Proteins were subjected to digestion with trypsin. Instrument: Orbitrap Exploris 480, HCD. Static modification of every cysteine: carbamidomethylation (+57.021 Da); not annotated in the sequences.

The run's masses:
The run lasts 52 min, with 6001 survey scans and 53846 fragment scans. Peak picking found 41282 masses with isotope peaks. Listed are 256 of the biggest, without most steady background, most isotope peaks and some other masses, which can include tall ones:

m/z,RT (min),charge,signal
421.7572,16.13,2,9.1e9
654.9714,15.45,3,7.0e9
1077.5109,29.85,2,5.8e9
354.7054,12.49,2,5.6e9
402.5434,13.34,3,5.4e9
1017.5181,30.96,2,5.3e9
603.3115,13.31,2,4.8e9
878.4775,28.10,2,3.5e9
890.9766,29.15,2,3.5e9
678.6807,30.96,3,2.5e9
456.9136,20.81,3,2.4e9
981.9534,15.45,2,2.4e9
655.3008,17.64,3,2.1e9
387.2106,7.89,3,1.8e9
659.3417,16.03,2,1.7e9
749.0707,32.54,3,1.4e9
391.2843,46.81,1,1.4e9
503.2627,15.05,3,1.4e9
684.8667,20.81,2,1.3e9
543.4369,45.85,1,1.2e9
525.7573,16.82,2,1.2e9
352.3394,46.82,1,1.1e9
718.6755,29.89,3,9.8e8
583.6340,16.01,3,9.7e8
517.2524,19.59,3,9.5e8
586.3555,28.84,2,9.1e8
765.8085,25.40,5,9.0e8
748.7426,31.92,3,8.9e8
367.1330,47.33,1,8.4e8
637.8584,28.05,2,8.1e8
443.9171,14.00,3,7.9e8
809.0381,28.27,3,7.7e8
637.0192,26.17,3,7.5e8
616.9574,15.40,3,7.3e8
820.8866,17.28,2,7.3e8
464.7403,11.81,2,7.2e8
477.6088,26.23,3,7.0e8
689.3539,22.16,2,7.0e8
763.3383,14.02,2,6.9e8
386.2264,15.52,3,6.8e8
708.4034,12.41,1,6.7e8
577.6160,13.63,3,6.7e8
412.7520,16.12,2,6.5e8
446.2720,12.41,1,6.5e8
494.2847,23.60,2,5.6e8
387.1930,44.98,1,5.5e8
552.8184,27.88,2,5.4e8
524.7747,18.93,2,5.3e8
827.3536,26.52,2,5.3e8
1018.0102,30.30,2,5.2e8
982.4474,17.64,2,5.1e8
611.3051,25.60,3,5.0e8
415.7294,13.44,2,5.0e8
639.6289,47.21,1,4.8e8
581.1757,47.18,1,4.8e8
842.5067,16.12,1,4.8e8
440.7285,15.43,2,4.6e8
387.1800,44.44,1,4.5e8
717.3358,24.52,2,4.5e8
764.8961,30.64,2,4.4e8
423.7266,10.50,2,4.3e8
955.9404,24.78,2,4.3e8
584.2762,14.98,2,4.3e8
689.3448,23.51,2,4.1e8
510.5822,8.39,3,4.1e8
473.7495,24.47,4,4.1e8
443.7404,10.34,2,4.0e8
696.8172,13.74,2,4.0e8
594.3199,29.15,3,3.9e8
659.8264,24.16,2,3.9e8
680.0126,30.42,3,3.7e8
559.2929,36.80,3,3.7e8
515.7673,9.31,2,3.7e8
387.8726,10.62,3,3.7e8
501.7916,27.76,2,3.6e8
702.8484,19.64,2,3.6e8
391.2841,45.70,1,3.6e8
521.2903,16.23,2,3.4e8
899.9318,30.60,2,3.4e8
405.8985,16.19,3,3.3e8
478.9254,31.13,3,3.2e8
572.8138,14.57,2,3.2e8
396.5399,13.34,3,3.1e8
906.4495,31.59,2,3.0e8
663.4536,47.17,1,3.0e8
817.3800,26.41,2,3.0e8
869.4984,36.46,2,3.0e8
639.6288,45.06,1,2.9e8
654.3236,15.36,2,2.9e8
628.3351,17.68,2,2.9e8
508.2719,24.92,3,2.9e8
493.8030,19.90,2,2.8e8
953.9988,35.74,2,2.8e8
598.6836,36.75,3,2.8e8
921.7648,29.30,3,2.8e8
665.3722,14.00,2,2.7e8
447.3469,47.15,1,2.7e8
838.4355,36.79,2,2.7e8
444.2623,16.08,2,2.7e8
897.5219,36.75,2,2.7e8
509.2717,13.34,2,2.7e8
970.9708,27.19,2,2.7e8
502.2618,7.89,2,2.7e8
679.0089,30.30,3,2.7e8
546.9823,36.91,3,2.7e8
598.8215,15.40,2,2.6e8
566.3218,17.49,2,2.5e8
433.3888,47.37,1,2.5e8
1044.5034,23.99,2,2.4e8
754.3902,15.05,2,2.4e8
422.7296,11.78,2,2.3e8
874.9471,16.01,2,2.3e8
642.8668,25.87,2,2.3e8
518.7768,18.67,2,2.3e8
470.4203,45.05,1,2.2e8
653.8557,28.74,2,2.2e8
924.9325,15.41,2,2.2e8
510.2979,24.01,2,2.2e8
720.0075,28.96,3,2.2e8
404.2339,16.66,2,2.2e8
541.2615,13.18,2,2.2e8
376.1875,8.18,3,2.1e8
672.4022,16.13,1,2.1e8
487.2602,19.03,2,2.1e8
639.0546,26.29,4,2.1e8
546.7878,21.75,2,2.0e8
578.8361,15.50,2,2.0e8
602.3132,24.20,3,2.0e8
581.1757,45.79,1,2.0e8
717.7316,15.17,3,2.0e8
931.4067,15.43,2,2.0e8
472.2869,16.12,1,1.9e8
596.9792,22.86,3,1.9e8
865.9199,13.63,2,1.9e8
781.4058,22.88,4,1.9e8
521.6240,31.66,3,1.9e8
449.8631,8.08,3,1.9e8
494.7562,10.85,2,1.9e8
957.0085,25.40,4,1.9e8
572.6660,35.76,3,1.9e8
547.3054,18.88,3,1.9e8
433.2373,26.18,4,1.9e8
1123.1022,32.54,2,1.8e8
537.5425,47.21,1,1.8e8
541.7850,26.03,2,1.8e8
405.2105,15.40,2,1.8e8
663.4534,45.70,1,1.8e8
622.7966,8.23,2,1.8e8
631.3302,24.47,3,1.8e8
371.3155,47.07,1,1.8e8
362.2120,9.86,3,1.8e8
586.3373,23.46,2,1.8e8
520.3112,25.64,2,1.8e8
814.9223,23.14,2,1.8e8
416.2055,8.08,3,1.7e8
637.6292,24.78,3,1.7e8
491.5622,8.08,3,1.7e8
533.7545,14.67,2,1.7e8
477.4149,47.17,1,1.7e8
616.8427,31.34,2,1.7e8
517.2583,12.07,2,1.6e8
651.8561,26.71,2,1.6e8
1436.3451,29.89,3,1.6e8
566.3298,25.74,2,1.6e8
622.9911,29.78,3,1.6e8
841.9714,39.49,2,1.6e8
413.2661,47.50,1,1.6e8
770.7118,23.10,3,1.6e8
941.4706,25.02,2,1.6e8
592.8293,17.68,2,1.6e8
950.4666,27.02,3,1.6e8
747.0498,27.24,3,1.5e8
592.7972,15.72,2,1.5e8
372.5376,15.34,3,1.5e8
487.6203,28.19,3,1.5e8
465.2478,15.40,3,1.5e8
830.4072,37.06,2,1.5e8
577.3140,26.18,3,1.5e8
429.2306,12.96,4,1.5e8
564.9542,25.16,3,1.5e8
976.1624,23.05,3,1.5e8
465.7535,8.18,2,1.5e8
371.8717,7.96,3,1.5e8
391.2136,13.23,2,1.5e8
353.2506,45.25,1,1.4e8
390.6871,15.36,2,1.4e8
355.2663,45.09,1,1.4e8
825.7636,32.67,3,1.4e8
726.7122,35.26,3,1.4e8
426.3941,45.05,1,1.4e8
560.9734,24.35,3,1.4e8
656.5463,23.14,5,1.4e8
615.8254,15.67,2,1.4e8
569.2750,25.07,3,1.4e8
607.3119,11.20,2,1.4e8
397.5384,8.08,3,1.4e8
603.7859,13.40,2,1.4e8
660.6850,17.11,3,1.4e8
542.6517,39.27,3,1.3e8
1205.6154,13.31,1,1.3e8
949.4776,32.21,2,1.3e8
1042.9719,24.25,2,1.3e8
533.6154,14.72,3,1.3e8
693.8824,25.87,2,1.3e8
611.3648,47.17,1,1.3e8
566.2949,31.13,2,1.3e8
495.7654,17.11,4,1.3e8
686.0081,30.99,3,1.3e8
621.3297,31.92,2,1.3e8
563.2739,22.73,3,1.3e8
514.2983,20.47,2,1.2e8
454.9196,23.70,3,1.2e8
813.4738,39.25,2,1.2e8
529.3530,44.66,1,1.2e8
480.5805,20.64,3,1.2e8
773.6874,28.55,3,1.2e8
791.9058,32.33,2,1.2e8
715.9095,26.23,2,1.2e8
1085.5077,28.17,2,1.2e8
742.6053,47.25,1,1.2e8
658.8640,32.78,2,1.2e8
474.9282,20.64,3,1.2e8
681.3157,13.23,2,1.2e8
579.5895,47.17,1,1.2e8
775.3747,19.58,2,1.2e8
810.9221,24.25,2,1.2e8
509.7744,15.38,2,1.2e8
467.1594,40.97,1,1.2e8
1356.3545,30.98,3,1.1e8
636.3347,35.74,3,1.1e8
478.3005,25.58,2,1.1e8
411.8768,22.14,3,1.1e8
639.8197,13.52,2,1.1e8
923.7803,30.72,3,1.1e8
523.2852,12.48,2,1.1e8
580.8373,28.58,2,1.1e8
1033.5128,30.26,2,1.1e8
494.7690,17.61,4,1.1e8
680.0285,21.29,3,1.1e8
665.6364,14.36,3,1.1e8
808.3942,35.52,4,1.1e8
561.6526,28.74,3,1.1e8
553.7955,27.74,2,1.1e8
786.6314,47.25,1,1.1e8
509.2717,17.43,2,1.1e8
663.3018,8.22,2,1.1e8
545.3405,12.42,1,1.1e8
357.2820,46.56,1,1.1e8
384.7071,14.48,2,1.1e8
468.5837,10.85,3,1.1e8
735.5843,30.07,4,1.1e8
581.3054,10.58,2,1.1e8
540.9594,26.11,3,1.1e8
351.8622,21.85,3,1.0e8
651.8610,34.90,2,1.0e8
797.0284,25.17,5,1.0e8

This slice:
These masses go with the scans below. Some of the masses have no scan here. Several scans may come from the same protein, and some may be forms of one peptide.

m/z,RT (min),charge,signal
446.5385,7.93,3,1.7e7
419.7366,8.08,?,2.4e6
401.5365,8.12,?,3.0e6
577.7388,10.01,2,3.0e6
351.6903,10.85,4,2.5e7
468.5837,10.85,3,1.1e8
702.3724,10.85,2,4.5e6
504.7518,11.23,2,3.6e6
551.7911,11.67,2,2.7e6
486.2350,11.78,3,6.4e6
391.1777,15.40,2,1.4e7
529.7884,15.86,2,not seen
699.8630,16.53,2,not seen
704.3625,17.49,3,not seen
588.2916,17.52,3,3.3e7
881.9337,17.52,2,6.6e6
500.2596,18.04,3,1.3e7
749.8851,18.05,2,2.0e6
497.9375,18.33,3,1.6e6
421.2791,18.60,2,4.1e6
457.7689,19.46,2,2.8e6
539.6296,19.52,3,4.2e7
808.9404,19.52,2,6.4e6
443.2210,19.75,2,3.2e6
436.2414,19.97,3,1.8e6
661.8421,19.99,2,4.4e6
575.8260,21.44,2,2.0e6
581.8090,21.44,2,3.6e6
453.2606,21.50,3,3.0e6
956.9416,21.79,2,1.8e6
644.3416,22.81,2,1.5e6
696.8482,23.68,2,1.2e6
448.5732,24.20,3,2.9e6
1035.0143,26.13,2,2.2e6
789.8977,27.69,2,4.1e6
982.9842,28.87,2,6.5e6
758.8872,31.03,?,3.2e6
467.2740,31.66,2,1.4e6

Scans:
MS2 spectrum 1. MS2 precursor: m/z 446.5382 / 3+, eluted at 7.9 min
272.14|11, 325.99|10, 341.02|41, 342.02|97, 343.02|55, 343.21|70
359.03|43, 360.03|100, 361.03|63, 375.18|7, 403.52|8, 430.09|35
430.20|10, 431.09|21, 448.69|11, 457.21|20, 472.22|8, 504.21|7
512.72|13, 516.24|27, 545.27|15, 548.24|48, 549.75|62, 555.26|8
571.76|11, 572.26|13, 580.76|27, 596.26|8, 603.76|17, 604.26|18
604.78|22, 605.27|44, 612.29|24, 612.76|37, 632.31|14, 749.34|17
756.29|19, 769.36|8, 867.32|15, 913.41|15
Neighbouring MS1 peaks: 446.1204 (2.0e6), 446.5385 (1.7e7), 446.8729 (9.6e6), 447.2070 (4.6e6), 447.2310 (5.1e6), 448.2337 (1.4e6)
Assignments:
m/z 555.26: y5
m/z 612.29: y6
m/z 749.34: y7
m/z 375.18: y7^2+
m/z 448.69: y8^2+
m/z 512.72: y9^2+
m/z 548.24: y10^2+
m/z 612.76: y11^2+
m/z 504.21: y9-17^2+
m/z 516.24: y10-64^2+
m/z 580.76: y11-64^2+
m/z 603.76: y11-18^2+
m/z 604.26: y11-17^2+
Best hit: IEAQM[Oxidation]HGGGHER (0.99)

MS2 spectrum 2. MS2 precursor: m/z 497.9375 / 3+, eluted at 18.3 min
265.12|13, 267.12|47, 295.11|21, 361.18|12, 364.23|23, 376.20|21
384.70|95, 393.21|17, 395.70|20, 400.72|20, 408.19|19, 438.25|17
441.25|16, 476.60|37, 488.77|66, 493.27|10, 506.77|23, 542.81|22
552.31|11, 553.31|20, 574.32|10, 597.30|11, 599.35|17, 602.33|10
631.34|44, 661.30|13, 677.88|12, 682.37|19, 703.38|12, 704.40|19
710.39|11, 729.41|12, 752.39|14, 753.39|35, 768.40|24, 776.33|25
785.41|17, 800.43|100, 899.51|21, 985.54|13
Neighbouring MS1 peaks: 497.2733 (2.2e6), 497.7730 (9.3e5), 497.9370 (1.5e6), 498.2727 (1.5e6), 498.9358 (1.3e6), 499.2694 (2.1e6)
Assignments:
m/z 361.18: y3
m/z 602.33: y5
m/z 703.38: y6
m/z 800.43: y7
m/z 400.72: y7^2+
m/z 985.54: y9
m/z 493.27: y9^2+
m/z 542.81: y10^2+
m/z 599.35: y11^2+
m/z 295.11: b2
m/z 408.19: b3
m/z 267.12: a2
m/z 476.60: precursor-64^3+
Best hit: M[Oxidation]FIVGKPTIQGER (0.99)

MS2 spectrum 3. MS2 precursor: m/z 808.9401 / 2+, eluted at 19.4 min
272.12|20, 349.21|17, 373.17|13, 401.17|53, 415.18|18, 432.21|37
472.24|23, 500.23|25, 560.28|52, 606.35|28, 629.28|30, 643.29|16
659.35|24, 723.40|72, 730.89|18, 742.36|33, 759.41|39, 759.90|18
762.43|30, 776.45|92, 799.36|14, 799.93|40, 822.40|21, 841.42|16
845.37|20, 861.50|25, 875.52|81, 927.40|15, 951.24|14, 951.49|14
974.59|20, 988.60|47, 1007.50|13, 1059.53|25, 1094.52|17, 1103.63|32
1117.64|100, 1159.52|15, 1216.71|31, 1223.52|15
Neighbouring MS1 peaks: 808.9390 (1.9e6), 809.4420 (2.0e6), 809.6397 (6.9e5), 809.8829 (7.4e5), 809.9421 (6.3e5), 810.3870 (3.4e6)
Assignments:
m/z 349.21: y3
m/z 762.43: y7
m/z 861.50: y8
m/z 974.59: y9
m/z 1103.63: y10
m/z 730.89: y13^2+
m/z 759.41: y14^2+
m/z 415.18: b4
m/z 643.29: b6
m/z 799.93: precursor-18^2+
Best hit: VGEEVEIVGIKDTTK (0.99)

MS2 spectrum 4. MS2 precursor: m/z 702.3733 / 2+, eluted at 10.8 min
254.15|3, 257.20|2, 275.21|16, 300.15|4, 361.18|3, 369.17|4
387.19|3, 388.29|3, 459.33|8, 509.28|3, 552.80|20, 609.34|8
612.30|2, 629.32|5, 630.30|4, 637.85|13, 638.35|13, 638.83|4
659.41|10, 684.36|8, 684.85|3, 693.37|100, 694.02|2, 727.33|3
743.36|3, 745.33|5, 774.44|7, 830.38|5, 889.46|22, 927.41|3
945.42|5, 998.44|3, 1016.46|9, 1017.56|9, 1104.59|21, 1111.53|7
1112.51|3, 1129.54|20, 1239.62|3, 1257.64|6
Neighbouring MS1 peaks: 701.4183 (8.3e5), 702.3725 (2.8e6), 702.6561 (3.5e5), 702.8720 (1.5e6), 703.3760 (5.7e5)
Assignments:
m/z 275.21: y2
m/z 388.29: y3
m/z 459.33: y4
m/z 659.41: y6
m/z 774.44: y7
m/z 889.46: y8
m/z 1017.56: y9
m/z 509.28: y9^2+
m/z 1104.59: y10
m/z 552.80: y10^2+
m/z 609.34: y11^2+
m/z 637.85: y12^2+
m/z 300.15: b3
m/z 387.19: b4
m/z 630.30: b6
m/z 745.33: b7
m/z 945.42: b9
m/z 1016.46: b10
m/z 1129.54: b11
m/z 1257.64: b12
m/z 629.32: b12^2+
m/z 257.20: y2-18
m/z 369.17: b4-18
m/z 612.30: b6-18
m/z 727.33: b7-18
m/z 927.41: b9-18
m/z 998.44: b10-18
m/z 1111.53: b11-18
m/z 1112.51: b11-17
m/z 1239.62: b12-18
m/z 693.37: precursor-18^2+
m/z 638.35: y12^2+ isotope
Best hit: EGISKDDAEALKK (0.99)

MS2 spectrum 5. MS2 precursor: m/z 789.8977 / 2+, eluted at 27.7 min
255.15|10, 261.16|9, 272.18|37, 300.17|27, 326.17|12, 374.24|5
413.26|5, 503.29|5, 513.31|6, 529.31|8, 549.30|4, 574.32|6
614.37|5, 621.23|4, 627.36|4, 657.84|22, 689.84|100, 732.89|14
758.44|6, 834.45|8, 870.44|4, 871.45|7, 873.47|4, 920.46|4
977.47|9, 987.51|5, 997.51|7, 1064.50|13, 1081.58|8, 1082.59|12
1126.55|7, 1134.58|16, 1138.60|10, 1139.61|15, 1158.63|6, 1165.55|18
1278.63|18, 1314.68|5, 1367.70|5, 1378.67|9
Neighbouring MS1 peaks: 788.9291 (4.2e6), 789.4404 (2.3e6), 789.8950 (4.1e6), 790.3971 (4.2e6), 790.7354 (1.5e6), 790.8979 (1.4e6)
Assignments:
m/z 261.16: y2
m/z 374.24: y3
m/z 503.29: y4
m/z 574.32: y5
m/z 758.44: y7
m/z 873.47: y8
m/z 987.51: y9
m/z 1134.58: y10
m/z 1378.67: y12
m/z 689.84: y12^2+
m/z 657.84: y12-64^2+
Best hit: TVPM[Oxidation]FNDALAELNK (0.99)
Likely interfering peptide: TKGTGVISAEDAIEYGYTGPALR [z=3] - y5 513.31, y8 834.45, y9 997.51, y10 1126.55

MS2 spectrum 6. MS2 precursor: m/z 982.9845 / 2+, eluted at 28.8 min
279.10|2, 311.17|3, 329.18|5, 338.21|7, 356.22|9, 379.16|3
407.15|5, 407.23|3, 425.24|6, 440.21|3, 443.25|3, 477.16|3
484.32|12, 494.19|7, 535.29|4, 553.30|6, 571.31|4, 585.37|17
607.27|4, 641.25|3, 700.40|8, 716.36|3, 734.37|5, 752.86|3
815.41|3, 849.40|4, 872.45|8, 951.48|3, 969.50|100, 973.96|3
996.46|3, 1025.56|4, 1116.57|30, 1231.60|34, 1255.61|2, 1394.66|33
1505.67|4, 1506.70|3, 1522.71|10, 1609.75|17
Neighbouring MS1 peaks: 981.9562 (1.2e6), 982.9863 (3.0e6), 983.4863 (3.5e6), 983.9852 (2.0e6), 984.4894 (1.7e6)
Assignments:
m/z 484.32: y4
m/z 585.37: y5
m/z 700.40: y6
m/z 872.45: y8
m/z 969.50: y9
m/z 1116.57: y10
m/z 1231.60: y11
m/z 1394.66: y12
m/z 1522.71: y13
m/z 1609.75: y14
m/z 356.22: b3
m/z 443.25: b4
m/z 571.31: b5
m/z 734.37: b6
m/z 849.40: b7
m/z 996.46: b8
m/z 951.48: y9-18
m/z 752.86: y13-18^2+
m/z 338.21: b3-18
m/z 425.24: b4-18
m/z 553.30: b5-18
m/z 716.36: b6-18
m/z 279.10: YD internal
m/z 311.17: LSQ-18 internal
m/z 329.18: LSQ internal
m/z 379.16: SQY internal
m/z 407.15: QYD internal
m/z 494.19: SQYD internal
Best hit: ELLSQYDFPGDDTPVIR (0.99)

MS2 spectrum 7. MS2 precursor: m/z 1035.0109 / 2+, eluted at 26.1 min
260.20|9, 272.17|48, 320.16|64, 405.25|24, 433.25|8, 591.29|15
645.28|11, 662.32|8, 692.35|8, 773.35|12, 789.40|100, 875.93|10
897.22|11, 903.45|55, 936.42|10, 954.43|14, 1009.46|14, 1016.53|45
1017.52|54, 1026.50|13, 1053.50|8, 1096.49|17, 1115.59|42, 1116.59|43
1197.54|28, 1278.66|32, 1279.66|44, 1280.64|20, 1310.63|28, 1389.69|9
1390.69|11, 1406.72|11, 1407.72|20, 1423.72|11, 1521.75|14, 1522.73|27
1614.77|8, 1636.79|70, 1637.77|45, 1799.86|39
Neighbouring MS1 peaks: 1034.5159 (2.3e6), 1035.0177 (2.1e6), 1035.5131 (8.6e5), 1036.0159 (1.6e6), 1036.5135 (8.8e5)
Assignments:
m/z 260.20: y2
m/z 591.29: y5
m/z 692.35: y6
m/z 789.40: y7
m/z 903.45: y8
m/z 1016.53: y9
m/z 1115.59: y10
m/z 1278.66: y11
m/z 1407.72: y12
m/z 1522.73: y13
m/z 1636.79: y14
m/z 320.16: b3
m/z 433.25: b4
m/z 662.32: b6
m/z 954.43: b8
m/z 1053.50: b9
m/z 1389.69: y12-18
m/z 1390.69: y12-17
m/z 645.28: b6-17
m/z 773.35: b7-18
m/z 936.42: b8-18
m/z 405.25: a4
m/z 1026.50: precursor-17^2+
m/z 1017.52: y9 isotope
m/z 1116.59: y10 isotope
m/z 1279.66: y11 isotope
Best hit: VGYINDQ[Deamidated]YVLNPTSDELK (0.80) or VGYIN[Deamidated]DQYVLNPTSDELK (0.20)
The peaks do not settle the modification site.

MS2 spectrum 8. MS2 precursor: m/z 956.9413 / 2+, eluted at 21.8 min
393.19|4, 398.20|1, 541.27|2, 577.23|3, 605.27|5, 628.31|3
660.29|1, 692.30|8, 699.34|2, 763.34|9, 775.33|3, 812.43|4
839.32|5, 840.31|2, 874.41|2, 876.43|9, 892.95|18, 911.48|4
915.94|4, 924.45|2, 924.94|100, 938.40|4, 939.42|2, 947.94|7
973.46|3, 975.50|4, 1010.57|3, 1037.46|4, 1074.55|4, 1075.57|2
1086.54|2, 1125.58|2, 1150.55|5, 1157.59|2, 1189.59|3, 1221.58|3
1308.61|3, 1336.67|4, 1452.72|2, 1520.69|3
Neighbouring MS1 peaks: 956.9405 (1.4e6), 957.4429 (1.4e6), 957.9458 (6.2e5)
Assignments:
m/z 393.19: y3
m/z 605.27: y5
m/z 692.30: y6
m/z 763.34: y7
m/z 876.43: y8
m/z 975.50: y9
m/z 1074.55: y10
m/z 1189.59: y11
m/z 1336.67: y12
m/z 577.23: b5
m/z 839.32: b7
m/z 938.40: b8
m/z 1037.46: b9
m/z 1150.55: b10
m/z 1221.58: b11
m/z 1308.61: b12
m/z 1520.69: b14
m/z 628.31: y6-64
m/z 699.34: y7-64
m/z 812.43: y8-64
m/z 1010.57: y10-64
m/z 398.20: b4-64
m/z 660.29: b6-64
m/z 973.46: b9-64
m/z 1086.54: b10-64
m/z 1157.59: b11-64
m/z 924.94: precursor-64^2+
m/z 947.94: precursor-18^2+
Best hit: KGEM[Oxidation]DFDVVIASPDAM[Oxidation]R (0.99)

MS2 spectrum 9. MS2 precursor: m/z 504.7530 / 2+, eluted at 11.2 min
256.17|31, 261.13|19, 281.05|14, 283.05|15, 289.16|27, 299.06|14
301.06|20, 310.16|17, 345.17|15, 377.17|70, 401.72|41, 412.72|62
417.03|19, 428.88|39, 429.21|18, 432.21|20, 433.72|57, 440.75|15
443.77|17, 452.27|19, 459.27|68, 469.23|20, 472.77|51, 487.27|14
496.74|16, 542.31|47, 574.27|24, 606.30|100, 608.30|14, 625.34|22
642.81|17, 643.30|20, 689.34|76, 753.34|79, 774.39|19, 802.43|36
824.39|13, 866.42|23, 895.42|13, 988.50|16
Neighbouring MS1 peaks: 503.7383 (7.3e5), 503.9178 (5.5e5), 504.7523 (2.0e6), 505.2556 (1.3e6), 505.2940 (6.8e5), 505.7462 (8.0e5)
Assignments:
m/z 289.16: y2
m/z 459.27: y4
m/z 606.30: y5
m/z 753.34: y6
m/z 377.17: y6^2+
m/z 866.42: y7
m/z 433.72: y7^2+
m/z 469.23: y8^2+
m/z 256.17: b3
m/z 542.31: y5-64
m/z 689.34: y6-64
m/z 345.17: y6-64^2+
m/z 802.43: y7-64
m/z 401.72: y7-64^2+
Best hit: AALM[Oxidation]M[Oxidation]GINR (0.99)

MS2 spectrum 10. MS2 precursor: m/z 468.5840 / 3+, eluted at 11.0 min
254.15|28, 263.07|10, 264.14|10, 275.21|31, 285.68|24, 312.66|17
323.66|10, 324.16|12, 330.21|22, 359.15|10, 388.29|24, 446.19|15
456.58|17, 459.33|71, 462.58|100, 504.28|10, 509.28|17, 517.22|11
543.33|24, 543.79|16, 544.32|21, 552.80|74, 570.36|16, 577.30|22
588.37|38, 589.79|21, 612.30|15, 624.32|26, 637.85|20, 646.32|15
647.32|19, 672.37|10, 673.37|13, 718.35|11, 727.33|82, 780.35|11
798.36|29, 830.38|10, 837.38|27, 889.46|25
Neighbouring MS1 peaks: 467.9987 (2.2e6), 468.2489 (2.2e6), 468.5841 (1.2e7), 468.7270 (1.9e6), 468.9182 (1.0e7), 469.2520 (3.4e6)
Same neutral mass as scan 4, at another charge and at about the same time. Shared peaks include scan 4's y2, y3, y4, y8, y9^2+, y10^2+ and y12^2+.
Assignments:
m/z 275.21: y2
m/z 388.29: y3
m/z 459.33: y4
m/z 588.37: y5
m/z 330.21: y6^2+
m/z 889.46: y8
m/z 509.28: y9^2+
m/z 552.80: y10^2+
m/z 637.85: y12^2+
m/z 570.36: y5-18
m/z 285.68: y5-18^2+
m/z 543.79: y10-18^2+
m/z 612.30: b6-18
m/z 727.33: b7-18
m/z 798.36: b8-18
m/z 462.58: precursor-18^3+
m/z 446.19: SKDD internal
Best hit: EGISKDDAEALKK (0.99)

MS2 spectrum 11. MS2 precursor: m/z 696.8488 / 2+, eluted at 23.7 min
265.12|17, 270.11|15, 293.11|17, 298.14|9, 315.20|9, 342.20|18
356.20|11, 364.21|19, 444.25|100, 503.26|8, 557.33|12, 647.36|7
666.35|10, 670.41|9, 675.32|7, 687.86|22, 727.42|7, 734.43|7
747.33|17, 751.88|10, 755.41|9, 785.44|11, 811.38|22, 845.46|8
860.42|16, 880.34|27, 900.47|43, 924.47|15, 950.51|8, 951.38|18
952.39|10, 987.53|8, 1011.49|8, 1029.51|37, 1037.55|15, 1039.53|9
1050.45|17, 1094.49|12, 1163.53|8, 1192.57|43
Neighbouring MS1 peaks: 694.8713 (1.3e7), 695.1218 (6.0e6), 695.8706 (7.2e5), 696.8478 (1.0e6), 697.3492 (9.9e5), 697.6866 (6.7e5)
Assignments:
m/z 444.25: y4
m/z 557.33: y5
m/z 670.41: y6
m/z 785.44: y7
m/z 900.47: y8
m/z 1029.51: y9
m/z 1192.57: y10
m/z 1011.49: y9-18
m/z 298.14: PEA internal
m/z 342.20: DLL internal
Best hit: SLYEDDLLPEAK (0.99)

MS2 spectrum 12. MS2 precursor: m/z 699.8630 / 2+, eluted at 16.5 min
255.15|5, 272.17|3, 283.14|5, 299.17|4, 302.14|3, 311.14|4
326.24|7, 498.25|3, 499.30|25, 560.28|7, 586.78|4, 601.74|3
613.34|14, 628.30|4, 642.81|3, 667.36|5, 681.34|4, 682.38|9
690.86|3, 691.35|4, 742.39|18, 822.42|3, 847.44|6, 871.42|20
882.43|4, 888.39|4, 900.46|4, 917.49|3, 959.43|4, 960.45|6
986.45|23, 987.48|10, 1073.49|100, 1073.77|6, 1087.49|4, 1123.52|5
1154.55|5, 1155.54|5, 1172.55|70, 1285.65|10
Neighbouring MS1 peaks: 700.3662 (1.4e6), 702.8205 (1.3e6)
Assignments:
m/z 499.30: y4
m/z 613.34: y5
m/z 742.39: y6
m/z 871.42: y7
m/z 986.45: y8
m/z 1073.49: y9
m/z 1172.55: y10
m/z 586.78: y10^2+
m/z 1285.65: y11
m/z 326.24: b3
m/z 1154.55: y10-18
m/z 1155.54: y10-17
m/z 882.43: b8-18
m/z 690.86: precursor-18^2+
m/z 691.35: precursor-17^2+
m/z 302.14: VSD internal
Best hit: ILVSDEENPNLR (0.99)

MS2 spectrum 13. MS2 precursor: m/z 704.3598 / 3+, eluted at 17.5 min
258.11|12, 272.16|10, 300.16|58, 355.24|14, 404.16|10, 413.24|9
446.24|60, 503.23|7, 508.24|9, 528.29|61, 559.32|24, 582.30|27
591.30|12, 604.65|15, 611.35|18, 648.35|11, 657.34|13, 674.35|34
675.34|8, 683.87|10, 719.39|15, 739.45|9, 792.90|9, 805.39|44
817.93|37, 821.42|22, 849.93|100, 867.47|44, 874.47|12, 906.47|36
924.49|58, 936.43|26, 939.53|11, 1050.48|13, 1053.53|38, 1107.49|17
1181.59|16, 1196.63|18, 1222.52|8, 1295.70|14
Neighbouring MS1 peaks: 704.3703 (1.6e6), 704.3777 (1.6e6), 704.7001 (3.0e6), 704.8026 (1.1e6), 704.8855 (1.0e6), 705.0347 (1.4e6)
Assignments:
m/z 611.35: y6
m/z 739.45: y7
m/z 939.53: y9
m/z 1196.63: y11
m/z 1295.70: y12
m/z 648.35: y12^2+
m/z 683.87: y13^2+
m/z 719.39: y14^2+
m/z 792.90: y15^2+
m/z 821.42: y16^2+
m/z 849.93: y17^2+
m/z 906.47: y18^2+
m/z 604.65: y18^3+
m/z 300.16: b3
m/z 413.24: b4
m/z 817.93: y17-64^2+
m/z 874.47: y18-64^2+
m/z 272.16: a3
Best hit: GEILGGM[Oxidation]AAVEQAEKPAAQPK (0.90)
Likely interfering peptide: LLQEGPLEPQQR [z=2] - b3 355.24, y4 528.29, y7 867.47, y8 924.49, y9 1053.53, y10 1181.59

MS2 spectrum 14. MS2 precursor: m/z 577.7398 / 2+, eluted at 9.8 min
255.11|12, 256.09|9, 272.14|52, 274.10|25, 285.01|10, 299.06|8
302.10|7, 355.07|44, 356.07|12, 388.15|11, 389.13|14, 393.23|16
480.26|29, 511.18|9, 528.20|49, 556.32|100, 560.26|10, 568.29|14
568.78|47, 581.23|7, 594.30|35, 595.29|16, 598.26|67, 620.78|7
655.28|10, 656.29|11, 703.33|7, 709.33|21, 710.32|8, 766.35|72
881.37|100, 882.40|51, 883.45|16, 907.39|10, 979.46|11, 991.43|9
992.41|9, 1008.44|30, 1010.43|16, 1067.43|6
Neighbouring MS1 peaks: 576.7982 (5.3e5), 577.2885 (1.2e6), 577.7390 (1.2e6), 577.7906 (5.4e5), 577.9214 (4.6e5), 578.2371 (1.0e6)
Assignments:
m/z 393.23: y3
m/z 480.26: y4
m/z 594.30: y5
m/z 709.33: y6
m/z 766.35: y7
m/z 881.37: y8
m/z 1010.43: y9
m/z 1067.43: y10
m/z 274.10: b3
m/z 389.13: b4
m/z 992.41: y9-18
m/z 256.09: b3-18
m/z 302.10: GED internal
Best hit: SGEDGDNSFAR (0.99)

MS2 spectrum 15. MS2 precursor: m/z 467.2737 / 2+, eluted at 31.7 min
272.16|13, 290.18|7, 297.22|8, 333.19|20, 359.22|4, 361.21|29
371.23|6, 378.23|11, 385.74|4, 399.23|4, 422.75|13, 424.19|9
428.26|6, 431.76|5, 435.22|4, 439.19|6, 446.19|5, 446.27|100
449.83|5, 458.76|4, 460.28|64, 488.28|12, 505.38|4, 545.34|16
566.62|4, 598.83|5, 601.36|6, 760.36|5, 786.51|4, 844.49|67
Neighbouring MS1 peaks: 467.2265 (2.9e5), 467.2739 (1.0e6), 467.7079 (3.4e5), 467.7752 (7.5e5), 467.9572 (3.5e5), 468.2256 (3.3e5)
Assignments:
m/z 333.19: y3
m/z 446.27: y4
m/z 488.28: b5
m/z 601.36: b6
m/z 428.26: y4-18
m/z 458.76: precursor-17^2+
Best hit: VTVTSLTGR (0.55)

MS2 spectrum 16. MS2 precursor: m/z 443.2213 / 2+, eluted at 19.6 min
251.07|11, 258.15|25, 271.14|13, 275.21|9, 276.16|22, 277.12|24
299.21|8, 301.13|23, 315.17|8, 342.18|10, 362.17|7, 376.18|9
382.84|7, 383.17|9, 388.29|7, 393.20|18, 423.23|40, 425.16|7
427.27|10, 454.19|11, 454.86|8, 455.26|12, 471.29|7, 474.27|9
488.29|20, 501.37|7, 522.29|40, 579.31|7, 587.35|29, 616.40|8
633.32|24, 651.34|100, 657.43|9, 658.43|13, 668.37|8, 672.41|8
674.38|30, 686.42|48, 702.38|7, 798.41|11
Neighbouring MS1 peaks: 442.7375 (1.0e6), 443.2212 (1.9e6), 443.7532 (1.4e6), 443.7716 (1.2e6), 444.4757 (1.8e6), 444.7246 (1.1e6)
Assignments:
m/z 276.16: y2
m/z 423.23: y3
m/z 522.29: y4
m/z 651.34: y5
m/z 798.41: y6
m/z 258.15: y2-18
m/z 633.32: y5-18
m/z 376.18: FEV internal
Best hit: SFEVFEK (0.99)
Likely interfering peptide: VSQYHPDPDLDIIKK [z=4] - y2 275.21, b3 315.17, y3 388.29, y4 501.37, y5 616.40

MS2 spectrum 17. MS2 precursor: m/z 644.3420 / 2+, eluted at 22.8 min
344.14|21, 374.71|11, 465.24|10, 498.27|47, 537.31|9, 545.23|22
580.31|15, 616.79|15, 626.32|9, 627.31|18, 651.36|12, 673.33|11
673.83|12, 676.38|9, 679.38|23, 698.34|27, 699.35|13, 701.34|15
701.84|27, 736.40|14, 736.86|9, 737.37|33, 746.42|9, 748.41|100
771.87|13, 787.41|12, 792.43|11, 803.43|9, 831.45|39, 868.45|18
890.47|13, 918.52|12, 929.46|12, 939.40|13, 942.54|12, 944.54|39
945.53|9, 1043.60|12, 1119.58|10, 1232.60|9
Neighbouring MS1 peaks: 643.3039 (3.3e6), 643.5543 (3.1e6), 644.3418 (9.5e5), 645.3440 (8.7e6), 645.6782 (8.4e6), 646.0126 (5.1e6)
Assignments:
m/z 831.45: y8
m/z 944.54: y9
m/z 1043.60: y10
m/z 344.14: b3
Best hit: DEVIDNLGTIAK (0.90)

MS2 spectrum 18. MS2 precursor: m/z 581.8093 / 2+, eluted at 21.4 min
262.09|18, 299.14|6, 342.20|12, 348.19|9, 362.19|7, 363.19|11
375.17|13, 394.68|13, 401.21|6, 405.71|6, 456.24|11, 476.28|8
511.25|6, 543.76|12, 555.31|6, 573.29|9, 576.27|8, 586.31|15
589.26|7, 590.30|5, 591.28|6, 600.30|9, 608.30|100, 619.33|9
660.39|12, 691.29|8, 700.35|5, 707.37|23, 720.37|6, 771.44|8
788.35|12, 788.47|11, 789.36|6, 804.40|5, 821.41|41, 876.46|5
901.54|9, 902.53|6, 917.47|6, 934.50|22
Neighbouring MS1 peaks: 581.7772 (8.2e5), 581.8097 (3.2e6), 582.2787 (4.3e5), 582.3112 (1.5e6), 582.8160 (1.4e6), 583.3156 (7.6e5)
Assignments:
m/z 363.19: y3
m/z 476.28: y4
m/z 660.39: y6
m/z 788.47: y7
m/z 901.54: y8
m/z 262.09: b2
m/z 375.17: b3
m/z 771.44: y7-17
m/z 573.29: precursor-17^2+
Best hit: M[Oxidation]NIQAILSEK (0.50) or M[Oxidation]NIQALLSEK (0.50)
The sequence fits with Ile and with Leu.

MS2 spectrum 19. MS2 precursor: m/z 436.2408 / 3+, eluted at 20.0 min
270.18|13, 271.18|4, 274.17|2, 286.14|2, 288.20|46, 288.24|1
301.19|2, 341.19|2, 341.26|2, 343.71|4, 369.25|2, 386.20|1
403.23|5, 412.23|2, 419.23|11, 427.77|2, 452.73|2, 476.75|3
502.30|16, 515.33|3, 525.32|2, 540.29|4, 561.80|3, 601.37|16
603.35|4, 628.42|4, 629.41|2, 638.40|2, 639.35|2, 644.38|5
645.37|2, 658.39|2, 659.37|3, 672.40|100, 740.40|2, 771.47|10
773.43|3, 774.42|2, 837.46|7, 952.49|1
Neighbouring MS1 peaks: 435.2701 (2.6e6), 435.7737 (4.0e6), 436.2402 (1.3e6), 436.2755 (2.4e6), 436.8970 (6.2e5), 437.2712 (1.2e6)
Assignments:
m/z 288.20: y2
m/z 403.23: y3
m/z 540.29: y4
m/z 639.35: y5
m/z 740.40: y6
m/z 837.46: y7
m/z 419.23: y7^2+
m/z 952.49: y8
m/z 476.75: y8^2+
m/z 561.80: y10^2+
m/z 271.18: y2-17
m/z 386.20: y3-17
m/z 286.14: GLD internal
Best hit: ALGLDPTVHDIR (0.99)
Likely interfering peptide: VVAVVDLR [z=2] - b3 270.18, b4 369.25, y4 502.30, y5 601.37, y6 672.40, y7 771.47

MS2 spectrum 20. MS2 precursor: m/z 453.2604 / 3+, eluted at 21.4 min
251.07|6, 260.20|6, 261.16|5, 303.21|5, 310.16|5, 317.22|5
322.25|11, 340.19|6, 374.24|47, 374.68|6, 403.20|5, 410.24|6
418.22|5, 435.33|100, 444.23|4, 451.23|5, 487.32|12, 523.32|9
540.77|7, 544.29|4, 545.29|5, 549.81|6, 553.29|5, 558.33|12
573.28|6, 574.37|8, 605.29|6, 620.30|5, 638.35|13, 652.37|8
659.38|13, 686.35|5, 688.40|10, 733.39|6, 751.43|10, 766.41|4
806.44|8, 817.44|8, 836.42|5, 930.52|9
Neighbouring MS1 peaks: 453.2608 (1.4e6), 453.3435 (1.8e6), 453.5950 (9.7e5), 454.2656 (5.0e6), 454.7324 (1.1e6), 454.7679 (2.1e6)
Assignments:
m/z 260.20: y2
m/z 317.22: y3
m/z 374.24: y4
m/z 487.32: y5
m/z 688.40: y7
m/z 817.44: y8
m/z 930.52: y9
m/z 558.33: y11^2+
m/z 549.81: y11-17^2+
m/z 410.24: b4-18
m/z 523.32: b5-18
m/z 652.37: b6-18
m/z 766.41: b7-18
Best hit: ELGKLENSLGGIK (0.99)

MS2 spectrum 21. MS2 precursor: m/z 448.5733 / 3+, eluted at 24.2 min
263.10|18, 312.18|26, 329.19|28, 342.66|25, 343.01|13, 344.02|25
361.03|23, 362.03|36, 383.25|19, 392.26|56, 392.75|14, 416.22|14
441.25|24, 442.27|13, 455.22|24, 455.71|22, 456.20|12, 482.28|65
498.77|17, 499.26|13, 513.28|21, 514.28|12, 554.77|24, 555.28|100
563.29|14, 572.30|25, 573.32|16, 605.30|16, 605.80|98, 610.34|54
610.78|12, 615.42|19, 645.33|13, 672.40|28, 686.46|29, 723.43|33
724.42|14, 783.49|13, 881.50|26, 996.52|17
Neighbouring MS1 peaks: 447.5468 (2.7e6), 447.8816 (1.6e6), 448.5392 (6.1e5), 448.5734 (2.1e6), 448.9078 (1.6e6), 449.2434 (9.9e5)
Assignments:
m/z 312.18: y2
m/z 482.28: y4
m/z 610.34: y5
m/z 723.43: y6
m/z 881.50: y8
m/z 441.25: y8^2+
m/z 996.52: y9
m/z 498.77: y9^2+
m/z 572.30: y10^2+
m/z 563.29: y10-18^2+
Best hit: SLFDGTLQGIHR (0.99)

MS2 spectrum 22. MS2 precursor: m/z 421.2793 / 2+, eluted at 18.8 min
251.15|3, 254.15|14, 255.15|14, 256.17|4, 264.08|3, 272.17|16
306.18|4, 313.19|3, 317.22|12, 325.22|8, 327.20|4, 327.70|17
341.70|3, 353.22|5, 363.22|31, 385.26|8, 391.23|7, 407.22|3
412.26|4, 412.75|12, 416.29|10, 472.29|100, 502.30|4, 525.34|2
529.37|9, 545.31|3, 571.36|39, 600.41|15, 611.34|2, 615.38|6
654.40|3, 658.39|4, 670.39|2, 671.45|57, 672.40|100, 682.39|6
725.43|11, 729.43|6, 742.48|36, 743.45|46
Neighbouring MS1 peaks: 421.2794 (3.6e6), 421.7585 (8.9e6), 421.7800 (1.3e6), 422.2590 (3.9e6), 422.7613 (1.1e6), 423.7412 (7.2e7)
Assignments:
m/z 317.22: y3
m/z 416.29: y4
m/z 529.37: y5
m/z 600.41: y6
m/z 671.45: y7
m/z 742.48: y8
m/z 313.19: b4
m/z 525.34: b6
m/z 256.17: AAI internal
m/z 327.20: AAAI internal
Best hit: VAAAIVGLK (0.99)

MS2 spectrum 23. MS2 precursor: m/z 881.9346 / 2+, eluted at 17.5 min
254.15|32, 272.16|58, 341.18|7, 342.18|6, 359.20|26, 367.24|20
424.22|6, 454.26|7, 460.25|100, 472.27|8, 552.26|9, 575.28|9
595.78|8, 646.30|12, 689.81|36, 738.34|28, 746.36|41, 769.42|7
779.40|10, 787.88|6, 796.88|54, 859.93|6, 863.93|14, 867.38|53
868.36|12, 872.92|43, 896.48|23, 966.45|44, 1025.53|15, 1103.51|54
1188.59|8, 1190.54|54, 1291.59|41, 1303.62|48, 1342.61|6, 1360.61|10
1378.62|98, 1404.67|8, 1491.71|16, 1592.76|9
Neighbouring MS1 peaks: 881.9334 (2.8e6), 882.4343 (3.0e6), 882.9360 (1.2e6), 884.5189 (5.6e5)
Assignments:
m/z 359.20: y3
m/z 460.25: y4
m/z 575.28: y5
m/z 738.34: y6
m/z 867.38: y7
m/z 966.45: y8
m/z 1103.51: y9
m/z 552.26: y9^2+
m/z 1190.54: y10
m/z 595.78: y10^2+
m/z 1291.59: y11
m/z 646.30: y11^2+
m/z 1378.62: y12
m/z 689.81: y12^2+
m/z 1491.71: y13
m/z 746.36: y13^2+
m/z 1592.76: y14
m/z 796.88: y14^2+
m/z 272.16: b3
m/z 472.27: b5
m/z 896.48: b9
m/z 1025.53: b10
m/z 1188.59: b11
m/z 1303.62: b12
m/z 1404.67: b13
m/z 342.18: y3-17
m/z 1360.61: y12-18
m/z 787.88: y14-18^2+
m/z 254.15: b3-18
m/z 367.24: b4-18
m/z 454.26: b5-18
m/z 779.40: b8-18
m/z 872.92: precursor-18^2+
Best hit: GITISTSHVEYDTPSR (0.99)

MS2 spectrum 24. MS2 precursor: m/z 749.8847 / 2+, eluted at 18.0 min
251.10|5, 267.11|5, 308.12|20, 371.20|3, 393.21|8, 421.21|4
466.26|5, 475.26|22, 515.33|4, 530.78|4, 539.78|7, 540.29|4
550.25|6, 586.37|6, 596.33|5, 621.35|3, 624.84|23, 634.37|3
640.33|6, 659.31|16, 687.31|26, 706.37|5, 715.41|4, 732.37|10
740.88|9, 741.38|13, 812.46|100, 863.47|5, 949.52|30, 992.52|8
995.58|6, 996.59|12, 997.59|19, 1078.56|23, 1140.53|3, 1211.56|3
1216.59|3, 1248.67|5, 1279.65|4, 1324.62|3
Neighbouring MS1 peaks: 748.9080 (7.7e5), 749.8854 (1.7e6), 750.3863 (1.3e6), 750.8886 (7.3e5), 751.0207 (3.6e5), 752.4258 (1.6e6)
Assignments:
m/z 515.33: y5
m/z 586.37: y6
m/z 715.41: y7
m/z 812.46: y8
m/z 949.52: y9
m/z 475.26: y9^2+
m/z 1078.56: y10
m/z 539.78: y10^2+
m/z 596.33: y11^2+
m/z 1248.67: y12
m/z 624.84: y12^2+
m/z 706.37: y13^2+
m/z 251.10: b2
m/z 308.12: b3
m/z 421.21: b4
m/z 550.25: b5
m/z 687.31: b6
m/z 1140.53: b11
m/z 1211.56: b12
m/z 466.26: y9-18^2+
m/z 530.78: y10-18^2+
m/z 393.21: a4
m/z 659.31: a6
m/z 740.88: precursor-18^2+
m/z 741.38: precursor-17^2+
m/z 267.11: EH internal
Best hit: SYGIEHPEAGVALR (0.99)

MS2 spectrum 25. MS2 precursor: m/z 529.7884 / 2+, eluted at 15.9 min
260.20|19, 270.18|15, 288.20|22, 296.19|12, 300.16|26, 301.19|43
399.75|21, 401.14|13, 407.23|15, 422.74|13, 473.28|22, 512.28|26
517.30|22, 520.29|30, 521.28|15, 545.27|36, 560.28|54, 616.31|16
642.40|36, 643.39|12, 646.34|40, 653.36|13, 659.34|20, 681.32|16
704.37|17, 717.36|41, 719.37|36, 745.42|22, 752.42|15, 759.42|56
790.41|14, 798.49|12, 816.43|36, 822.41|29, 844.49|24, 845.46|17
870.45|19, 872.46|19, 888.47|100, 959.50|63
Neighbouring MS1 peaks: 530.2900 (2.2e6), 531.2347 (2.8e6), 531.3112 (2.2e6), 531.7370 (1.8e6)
Assignments:
m/z 260.20: y2
m/z 517.30: y4
m/z 646.34: y5
m/z 759.42: y6
m/z 888.47: y7
m/z 959.50: y8
m/z 300.16: b3
m/z 870.45: y7-18
m/z 521.28: precursor-17^2+
Best hit: VAELEEQLK (0.99)
Likely interfering peptide: QLVTAPM[Oxidation]PGK [z=2] - y3 301.19, y5 545.27, y6 616.31, y7 717.36, y8 816.43

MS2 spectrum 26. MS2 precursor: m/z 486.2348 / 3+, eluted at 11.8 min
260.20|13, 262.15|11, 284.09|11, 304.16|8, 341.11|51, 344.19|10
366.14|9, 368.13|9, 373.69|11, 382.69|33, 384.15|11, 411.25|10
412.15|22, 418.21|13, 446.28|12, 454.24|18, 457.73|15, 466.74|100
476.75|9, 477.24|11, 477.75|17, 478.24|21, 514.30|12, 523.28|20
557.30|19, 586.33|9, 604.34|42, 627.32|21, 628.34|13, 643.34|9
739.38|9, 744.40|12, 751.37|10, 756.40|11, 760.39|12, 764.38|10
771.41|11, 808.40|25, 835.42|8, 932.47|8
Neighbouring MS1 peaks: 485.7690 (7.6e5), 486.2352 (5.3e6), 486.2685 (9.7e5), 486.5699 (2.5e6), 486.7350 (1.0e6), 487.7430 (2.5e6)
Assignments:
m/z 411.25: y3
m/z 627.32: y5
m/z 764.38: y6
m/z 382.69: y6^2+
m/z 835.42: y7
m/z 418.21: y7^2+
m/z 932.47: y8
m/z 466.74: y8^2+
m/z 523.28: y9^2+
m/z 284.09: b3
m/z 341.11: b4
m/z 412.15: b5
m/z 373.69: y6-18^2+
m/z 457.73: y8-18^2+
m/z 384.15: a5
Best hit: [Gln->pyro-Glu]-QGDGAIPAHTDHVR (0.99)
Likely interfering peptide: YGM[Oxidation]GTAISR [z=2] - y2 262.15, b3 368.13, y4 446.28, y6 604.34, y7 751.37, y8 808.40

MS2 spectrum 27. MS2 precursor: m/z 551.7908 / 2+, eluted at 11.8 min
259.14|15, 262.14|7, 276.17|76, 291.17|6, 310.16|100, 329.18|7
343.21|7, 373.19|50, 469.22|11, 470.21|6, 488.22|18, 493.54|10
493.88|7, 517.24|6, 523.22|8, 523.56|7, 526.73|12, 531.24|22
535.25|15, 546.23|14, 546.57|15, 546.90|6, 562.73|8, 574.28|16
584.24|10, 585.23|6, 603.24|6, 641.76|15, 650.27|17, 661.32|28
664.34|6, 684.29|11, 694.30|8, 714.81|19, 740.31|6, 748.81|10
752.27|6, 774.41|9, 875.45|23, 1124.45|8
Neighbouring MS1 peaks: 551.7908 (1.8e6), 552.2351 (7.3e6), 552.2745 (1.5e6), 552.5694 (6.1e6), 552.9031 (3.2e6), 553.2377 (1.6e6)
Assignments:
m/z 291.17: y3
m/z 574.28: y6
m/z 661.32: y7
m/z 774.41: y8
m/z 875.45: y9
m/z 329.18: b3
Best hit: LNTLSPADGSK (0.90)

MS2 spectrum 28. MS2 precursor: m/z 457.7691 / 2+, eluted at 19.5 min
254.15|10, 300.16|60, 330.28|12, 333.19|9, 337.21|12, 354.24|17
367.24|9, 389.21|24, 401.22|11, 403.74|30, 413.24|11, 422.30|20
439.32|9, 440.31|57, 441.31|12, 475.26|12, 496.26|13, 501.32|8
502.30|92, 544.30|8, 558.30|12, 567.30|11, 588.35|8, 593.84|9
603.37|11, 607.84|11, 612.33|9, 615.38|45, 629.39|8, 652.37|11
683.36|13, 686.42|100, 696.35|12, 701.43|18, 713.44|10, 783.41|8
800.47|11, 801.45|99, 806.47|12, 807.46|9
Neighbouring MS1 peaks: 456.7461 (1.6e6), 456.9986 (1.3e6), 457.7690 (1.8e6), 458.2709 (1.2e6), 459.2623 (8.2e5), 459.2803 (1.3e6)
Assignments:
m/z 389.21: y3
m/z 502.30: y4
m/z 615.38: y5
m/z 686.42: y6
m/z 801.45: y7
m/z 401.22: y7^2+
m/z 300.16: b3
m/z 413.24: b4
Best hit: IDAILVDR (0.99)

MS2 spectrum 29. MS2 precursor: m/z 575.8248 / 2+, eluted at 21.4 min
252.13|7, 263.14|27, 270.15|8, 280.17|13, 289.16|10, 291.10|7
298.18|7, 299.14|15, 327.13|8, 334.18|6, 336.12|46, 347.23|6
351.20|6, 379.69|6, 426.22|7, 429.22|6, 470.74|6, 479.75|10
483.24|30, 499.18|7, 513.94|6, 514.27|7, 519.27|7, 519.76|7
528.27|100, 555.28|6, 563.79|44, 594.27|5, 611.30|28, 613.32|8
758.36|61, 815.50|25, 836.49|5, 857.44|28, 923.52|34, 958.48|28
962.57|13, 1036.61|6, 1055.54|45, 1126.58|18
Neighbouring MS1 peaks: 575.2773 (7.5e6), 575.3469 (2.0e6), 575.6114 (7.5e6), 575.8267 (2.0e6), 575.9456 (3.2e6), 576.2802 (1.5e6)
Assignments:
m/z 347.23: y3
m/z 815.50: y8
m/z 962.57: y9
Best hit: TSFGGQIITVK (0.90)
Likely interfering peptide: DGYYVAPTVFQGHNR [z=3] - y2 289.16, b3 336.12, y4 483.24, b4 499.18, y5 611.30, y7 857.44, y8 958.48, y9 1055.54, y10 1126.58

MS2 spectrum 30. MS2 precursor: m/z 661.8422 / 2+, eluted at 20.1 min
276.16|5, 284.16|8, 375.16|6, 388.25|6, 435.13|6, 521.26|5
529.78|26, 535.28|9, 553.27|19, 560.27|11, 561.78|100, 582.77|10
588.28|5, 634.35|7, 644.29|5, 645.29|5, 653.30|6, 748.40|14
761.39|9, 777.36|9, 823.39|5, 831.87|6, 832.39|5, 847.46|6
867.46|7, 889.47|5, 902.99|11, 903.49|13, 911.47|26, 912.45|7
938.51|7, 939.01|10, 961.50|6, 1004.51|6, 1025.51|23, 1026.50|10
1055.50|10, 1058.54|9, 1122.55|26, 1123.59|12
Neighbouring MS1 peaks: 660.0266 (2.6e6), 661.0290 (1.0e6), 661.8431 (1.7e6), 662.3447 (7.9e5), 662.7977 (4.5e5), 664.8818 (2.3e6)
Assignments:
m/z 388.25: y4
m/z 535.28: y5
m/z 634.35: y6
m/z 748.40: y7
m/z 911.47: y8
m/z 1025.51: y9
m/z 1122.55: y10
m/z 561.78: y10^2+
m/z 529.78: y10-64^2+
m/z 553.27: y10-17^2+
m/z 375.16: PNY internal
m/z 588.28: PNYNV internal
Best hit: SIPNYNVM[Oxidation]GLAK (0.99)

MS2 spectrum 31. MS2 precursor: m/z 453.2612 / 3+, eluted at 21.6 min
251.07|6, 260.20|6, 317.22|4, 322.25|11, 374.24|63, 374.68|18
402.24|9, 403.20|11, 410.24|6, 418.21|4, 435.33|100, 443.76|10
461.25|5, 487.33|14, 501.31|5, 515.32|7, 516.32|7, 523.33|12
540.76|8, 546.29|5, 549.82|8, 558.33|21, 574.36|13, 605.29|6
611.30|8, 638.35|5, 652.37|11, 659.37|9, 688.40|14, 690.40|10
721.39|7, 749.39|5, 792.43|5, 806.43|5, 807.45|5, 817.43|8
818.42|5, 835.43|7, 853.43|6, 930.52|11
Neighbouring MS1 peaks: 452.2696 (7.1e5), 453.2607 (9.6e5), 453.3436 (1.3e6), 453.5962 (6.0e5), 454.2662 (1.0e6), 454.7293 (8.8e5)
Same precursor as scan 20 and at about the same time. Recurring here: scan 20's y2, y3, y4, y5, y7, y8, y9 and y11^2+.
Assignments:
m/z 260.20: y2
m/z 317.22: y3
m/z 374.24: y4
m/z 487.33: y5
m/z 574.36: y6
m/z 688.40: y7
m/z 817.43: y8
m/z 930.52: y9
m/z 558.33: y11^2+
m/z 549.82: y11-17^2+
m/z 410.24: b4-18
m/z 523.33: b5-18
m/z 652.37: b6-18
m/z 853.43: b8-18
Best hit: ELGKLENSLGGIK (0.99)

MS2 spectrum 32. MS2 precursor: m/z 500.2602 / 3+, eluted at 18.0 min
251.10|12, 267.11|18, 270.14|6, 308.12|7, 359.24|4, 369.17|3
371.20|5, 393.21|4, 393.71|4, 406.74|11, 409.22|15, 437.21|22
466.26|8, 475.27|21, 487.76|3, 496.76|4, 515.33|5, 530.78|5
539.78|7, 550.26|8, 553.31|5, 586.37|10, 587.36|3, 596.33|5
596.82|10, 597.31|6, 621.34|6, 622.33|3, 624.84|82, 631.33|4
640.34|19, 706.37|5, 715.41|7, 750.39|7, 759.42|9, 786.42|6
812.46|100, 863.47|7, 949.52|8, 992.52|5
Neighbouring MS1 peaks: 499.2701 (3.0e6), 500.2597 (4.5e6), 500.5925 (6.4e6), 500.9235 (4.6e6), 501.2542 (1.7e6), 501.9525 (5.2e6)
The same neutral mass as scan 24, in a different charge state and at about the same time. Shared peaks include that scan's y7, y8, y9, y9^2+, y10^2+, y11^2+, y12^2+ and y13^2+.
Assignments:
m/z 359.24: y3
m/z 515.33: y5
m/z 586.37: y6
m/z 715.41: y7
m/z 812.46: y8
m/z 406.74: y8^2+
m/z 949.52: y9
m/z 475.27: y9^2+
m/z 539.78: y10^2+
m/z 596.33: y11^2+
m/z 624.84: y12^2+
m/z 706.37: y13^2+
m/z 251.10: b2
m/z 308.12: b3
m/z 466.26: y9-18^2+
m/z 530.78: y10-18^2+
m/z 267.11: EH internal
m/z 437.21: GIEH internal
Best hit: SYGIEHPEAGVALR (0.99)
Likely interfering peptide: GYSSLELEHLSHK [z=3] - y3 371.20, y5 621.34, y6 750.39, y7 863.47, y8 992.52

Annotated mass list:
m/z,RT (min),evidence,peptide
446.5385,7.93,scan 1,IEAQM[Oxidation]HGGGHER
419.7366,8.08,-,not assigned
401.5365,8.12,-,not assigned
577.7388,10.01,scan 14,SGEDGDNSFAR
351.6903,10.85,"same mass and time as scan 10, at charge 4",EGISKDDAEALKK
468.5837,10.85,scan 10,EGISKDDAEALKK
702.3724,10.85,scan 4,EGISKDDAEALKK
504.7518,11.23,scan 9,AALM[Oxidation]M[Oxidation]GINR
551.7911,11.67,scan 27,LNTLSPADGSK
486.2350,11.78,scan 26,[Gln->pyro-Glu]-QGDGAIPAHTDHVR
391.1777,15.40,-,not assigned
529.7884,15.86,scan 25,VAELEEQLK
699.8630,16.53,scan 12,ILVSDEENPNLR
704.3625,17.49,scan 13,GEILGGM[Oxidation]AAVEQAEKPAAQPK
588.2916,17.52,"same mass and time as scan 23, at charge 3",GITISTSHVEYDTPSR
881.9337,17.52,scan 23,GITISTSHVEYDTPSR
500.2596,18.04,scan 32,SYGIEHPEAGVALR
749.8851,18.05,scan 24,SYGIEHPEAGVALR
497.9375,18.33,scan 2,M[Oxidation]FIVGKPTIQGER
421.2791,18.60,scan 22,VAAAIVGLK
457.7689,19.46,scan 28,IDAILVDR
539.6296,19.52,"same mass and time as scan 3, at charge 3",VGEEVEIVGIKDTTK
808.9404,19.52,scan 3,VGEEVEIVGIKDTTK
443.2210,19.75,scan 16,SFEVFEK
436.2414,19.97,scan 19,ALGLDPTVHDIR
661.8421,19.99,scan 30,SIPNYNVM[Oxidation]GLAK
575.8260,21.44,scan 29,TSFGGQIITVK
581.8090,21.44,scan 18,M[Oxidation]NIQAILSEK (I or L uncertain)
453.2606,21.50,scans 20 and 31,ELGKLENSLGGIK
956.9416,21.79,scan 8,KGEM[Oxidation]DFDVVIASPDAM[Oxidation]R
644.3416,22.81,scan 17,DEVIDNLGTIAK
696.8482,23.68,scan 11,SLYEDDLLPEAK
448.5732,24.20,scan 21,SLFDGTLQGIHR
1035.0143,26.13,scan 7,VGYINDQ[Deamidated]YVLNPTSDELK (site uncertain)
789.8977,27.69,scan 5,TVPM[Oxidation]FNDALAELNK
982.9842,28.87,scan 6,ELLSQYDFPGDDTPVIR
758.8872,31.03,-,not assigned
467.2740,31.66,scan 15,VTVTSLTGR (uncertain)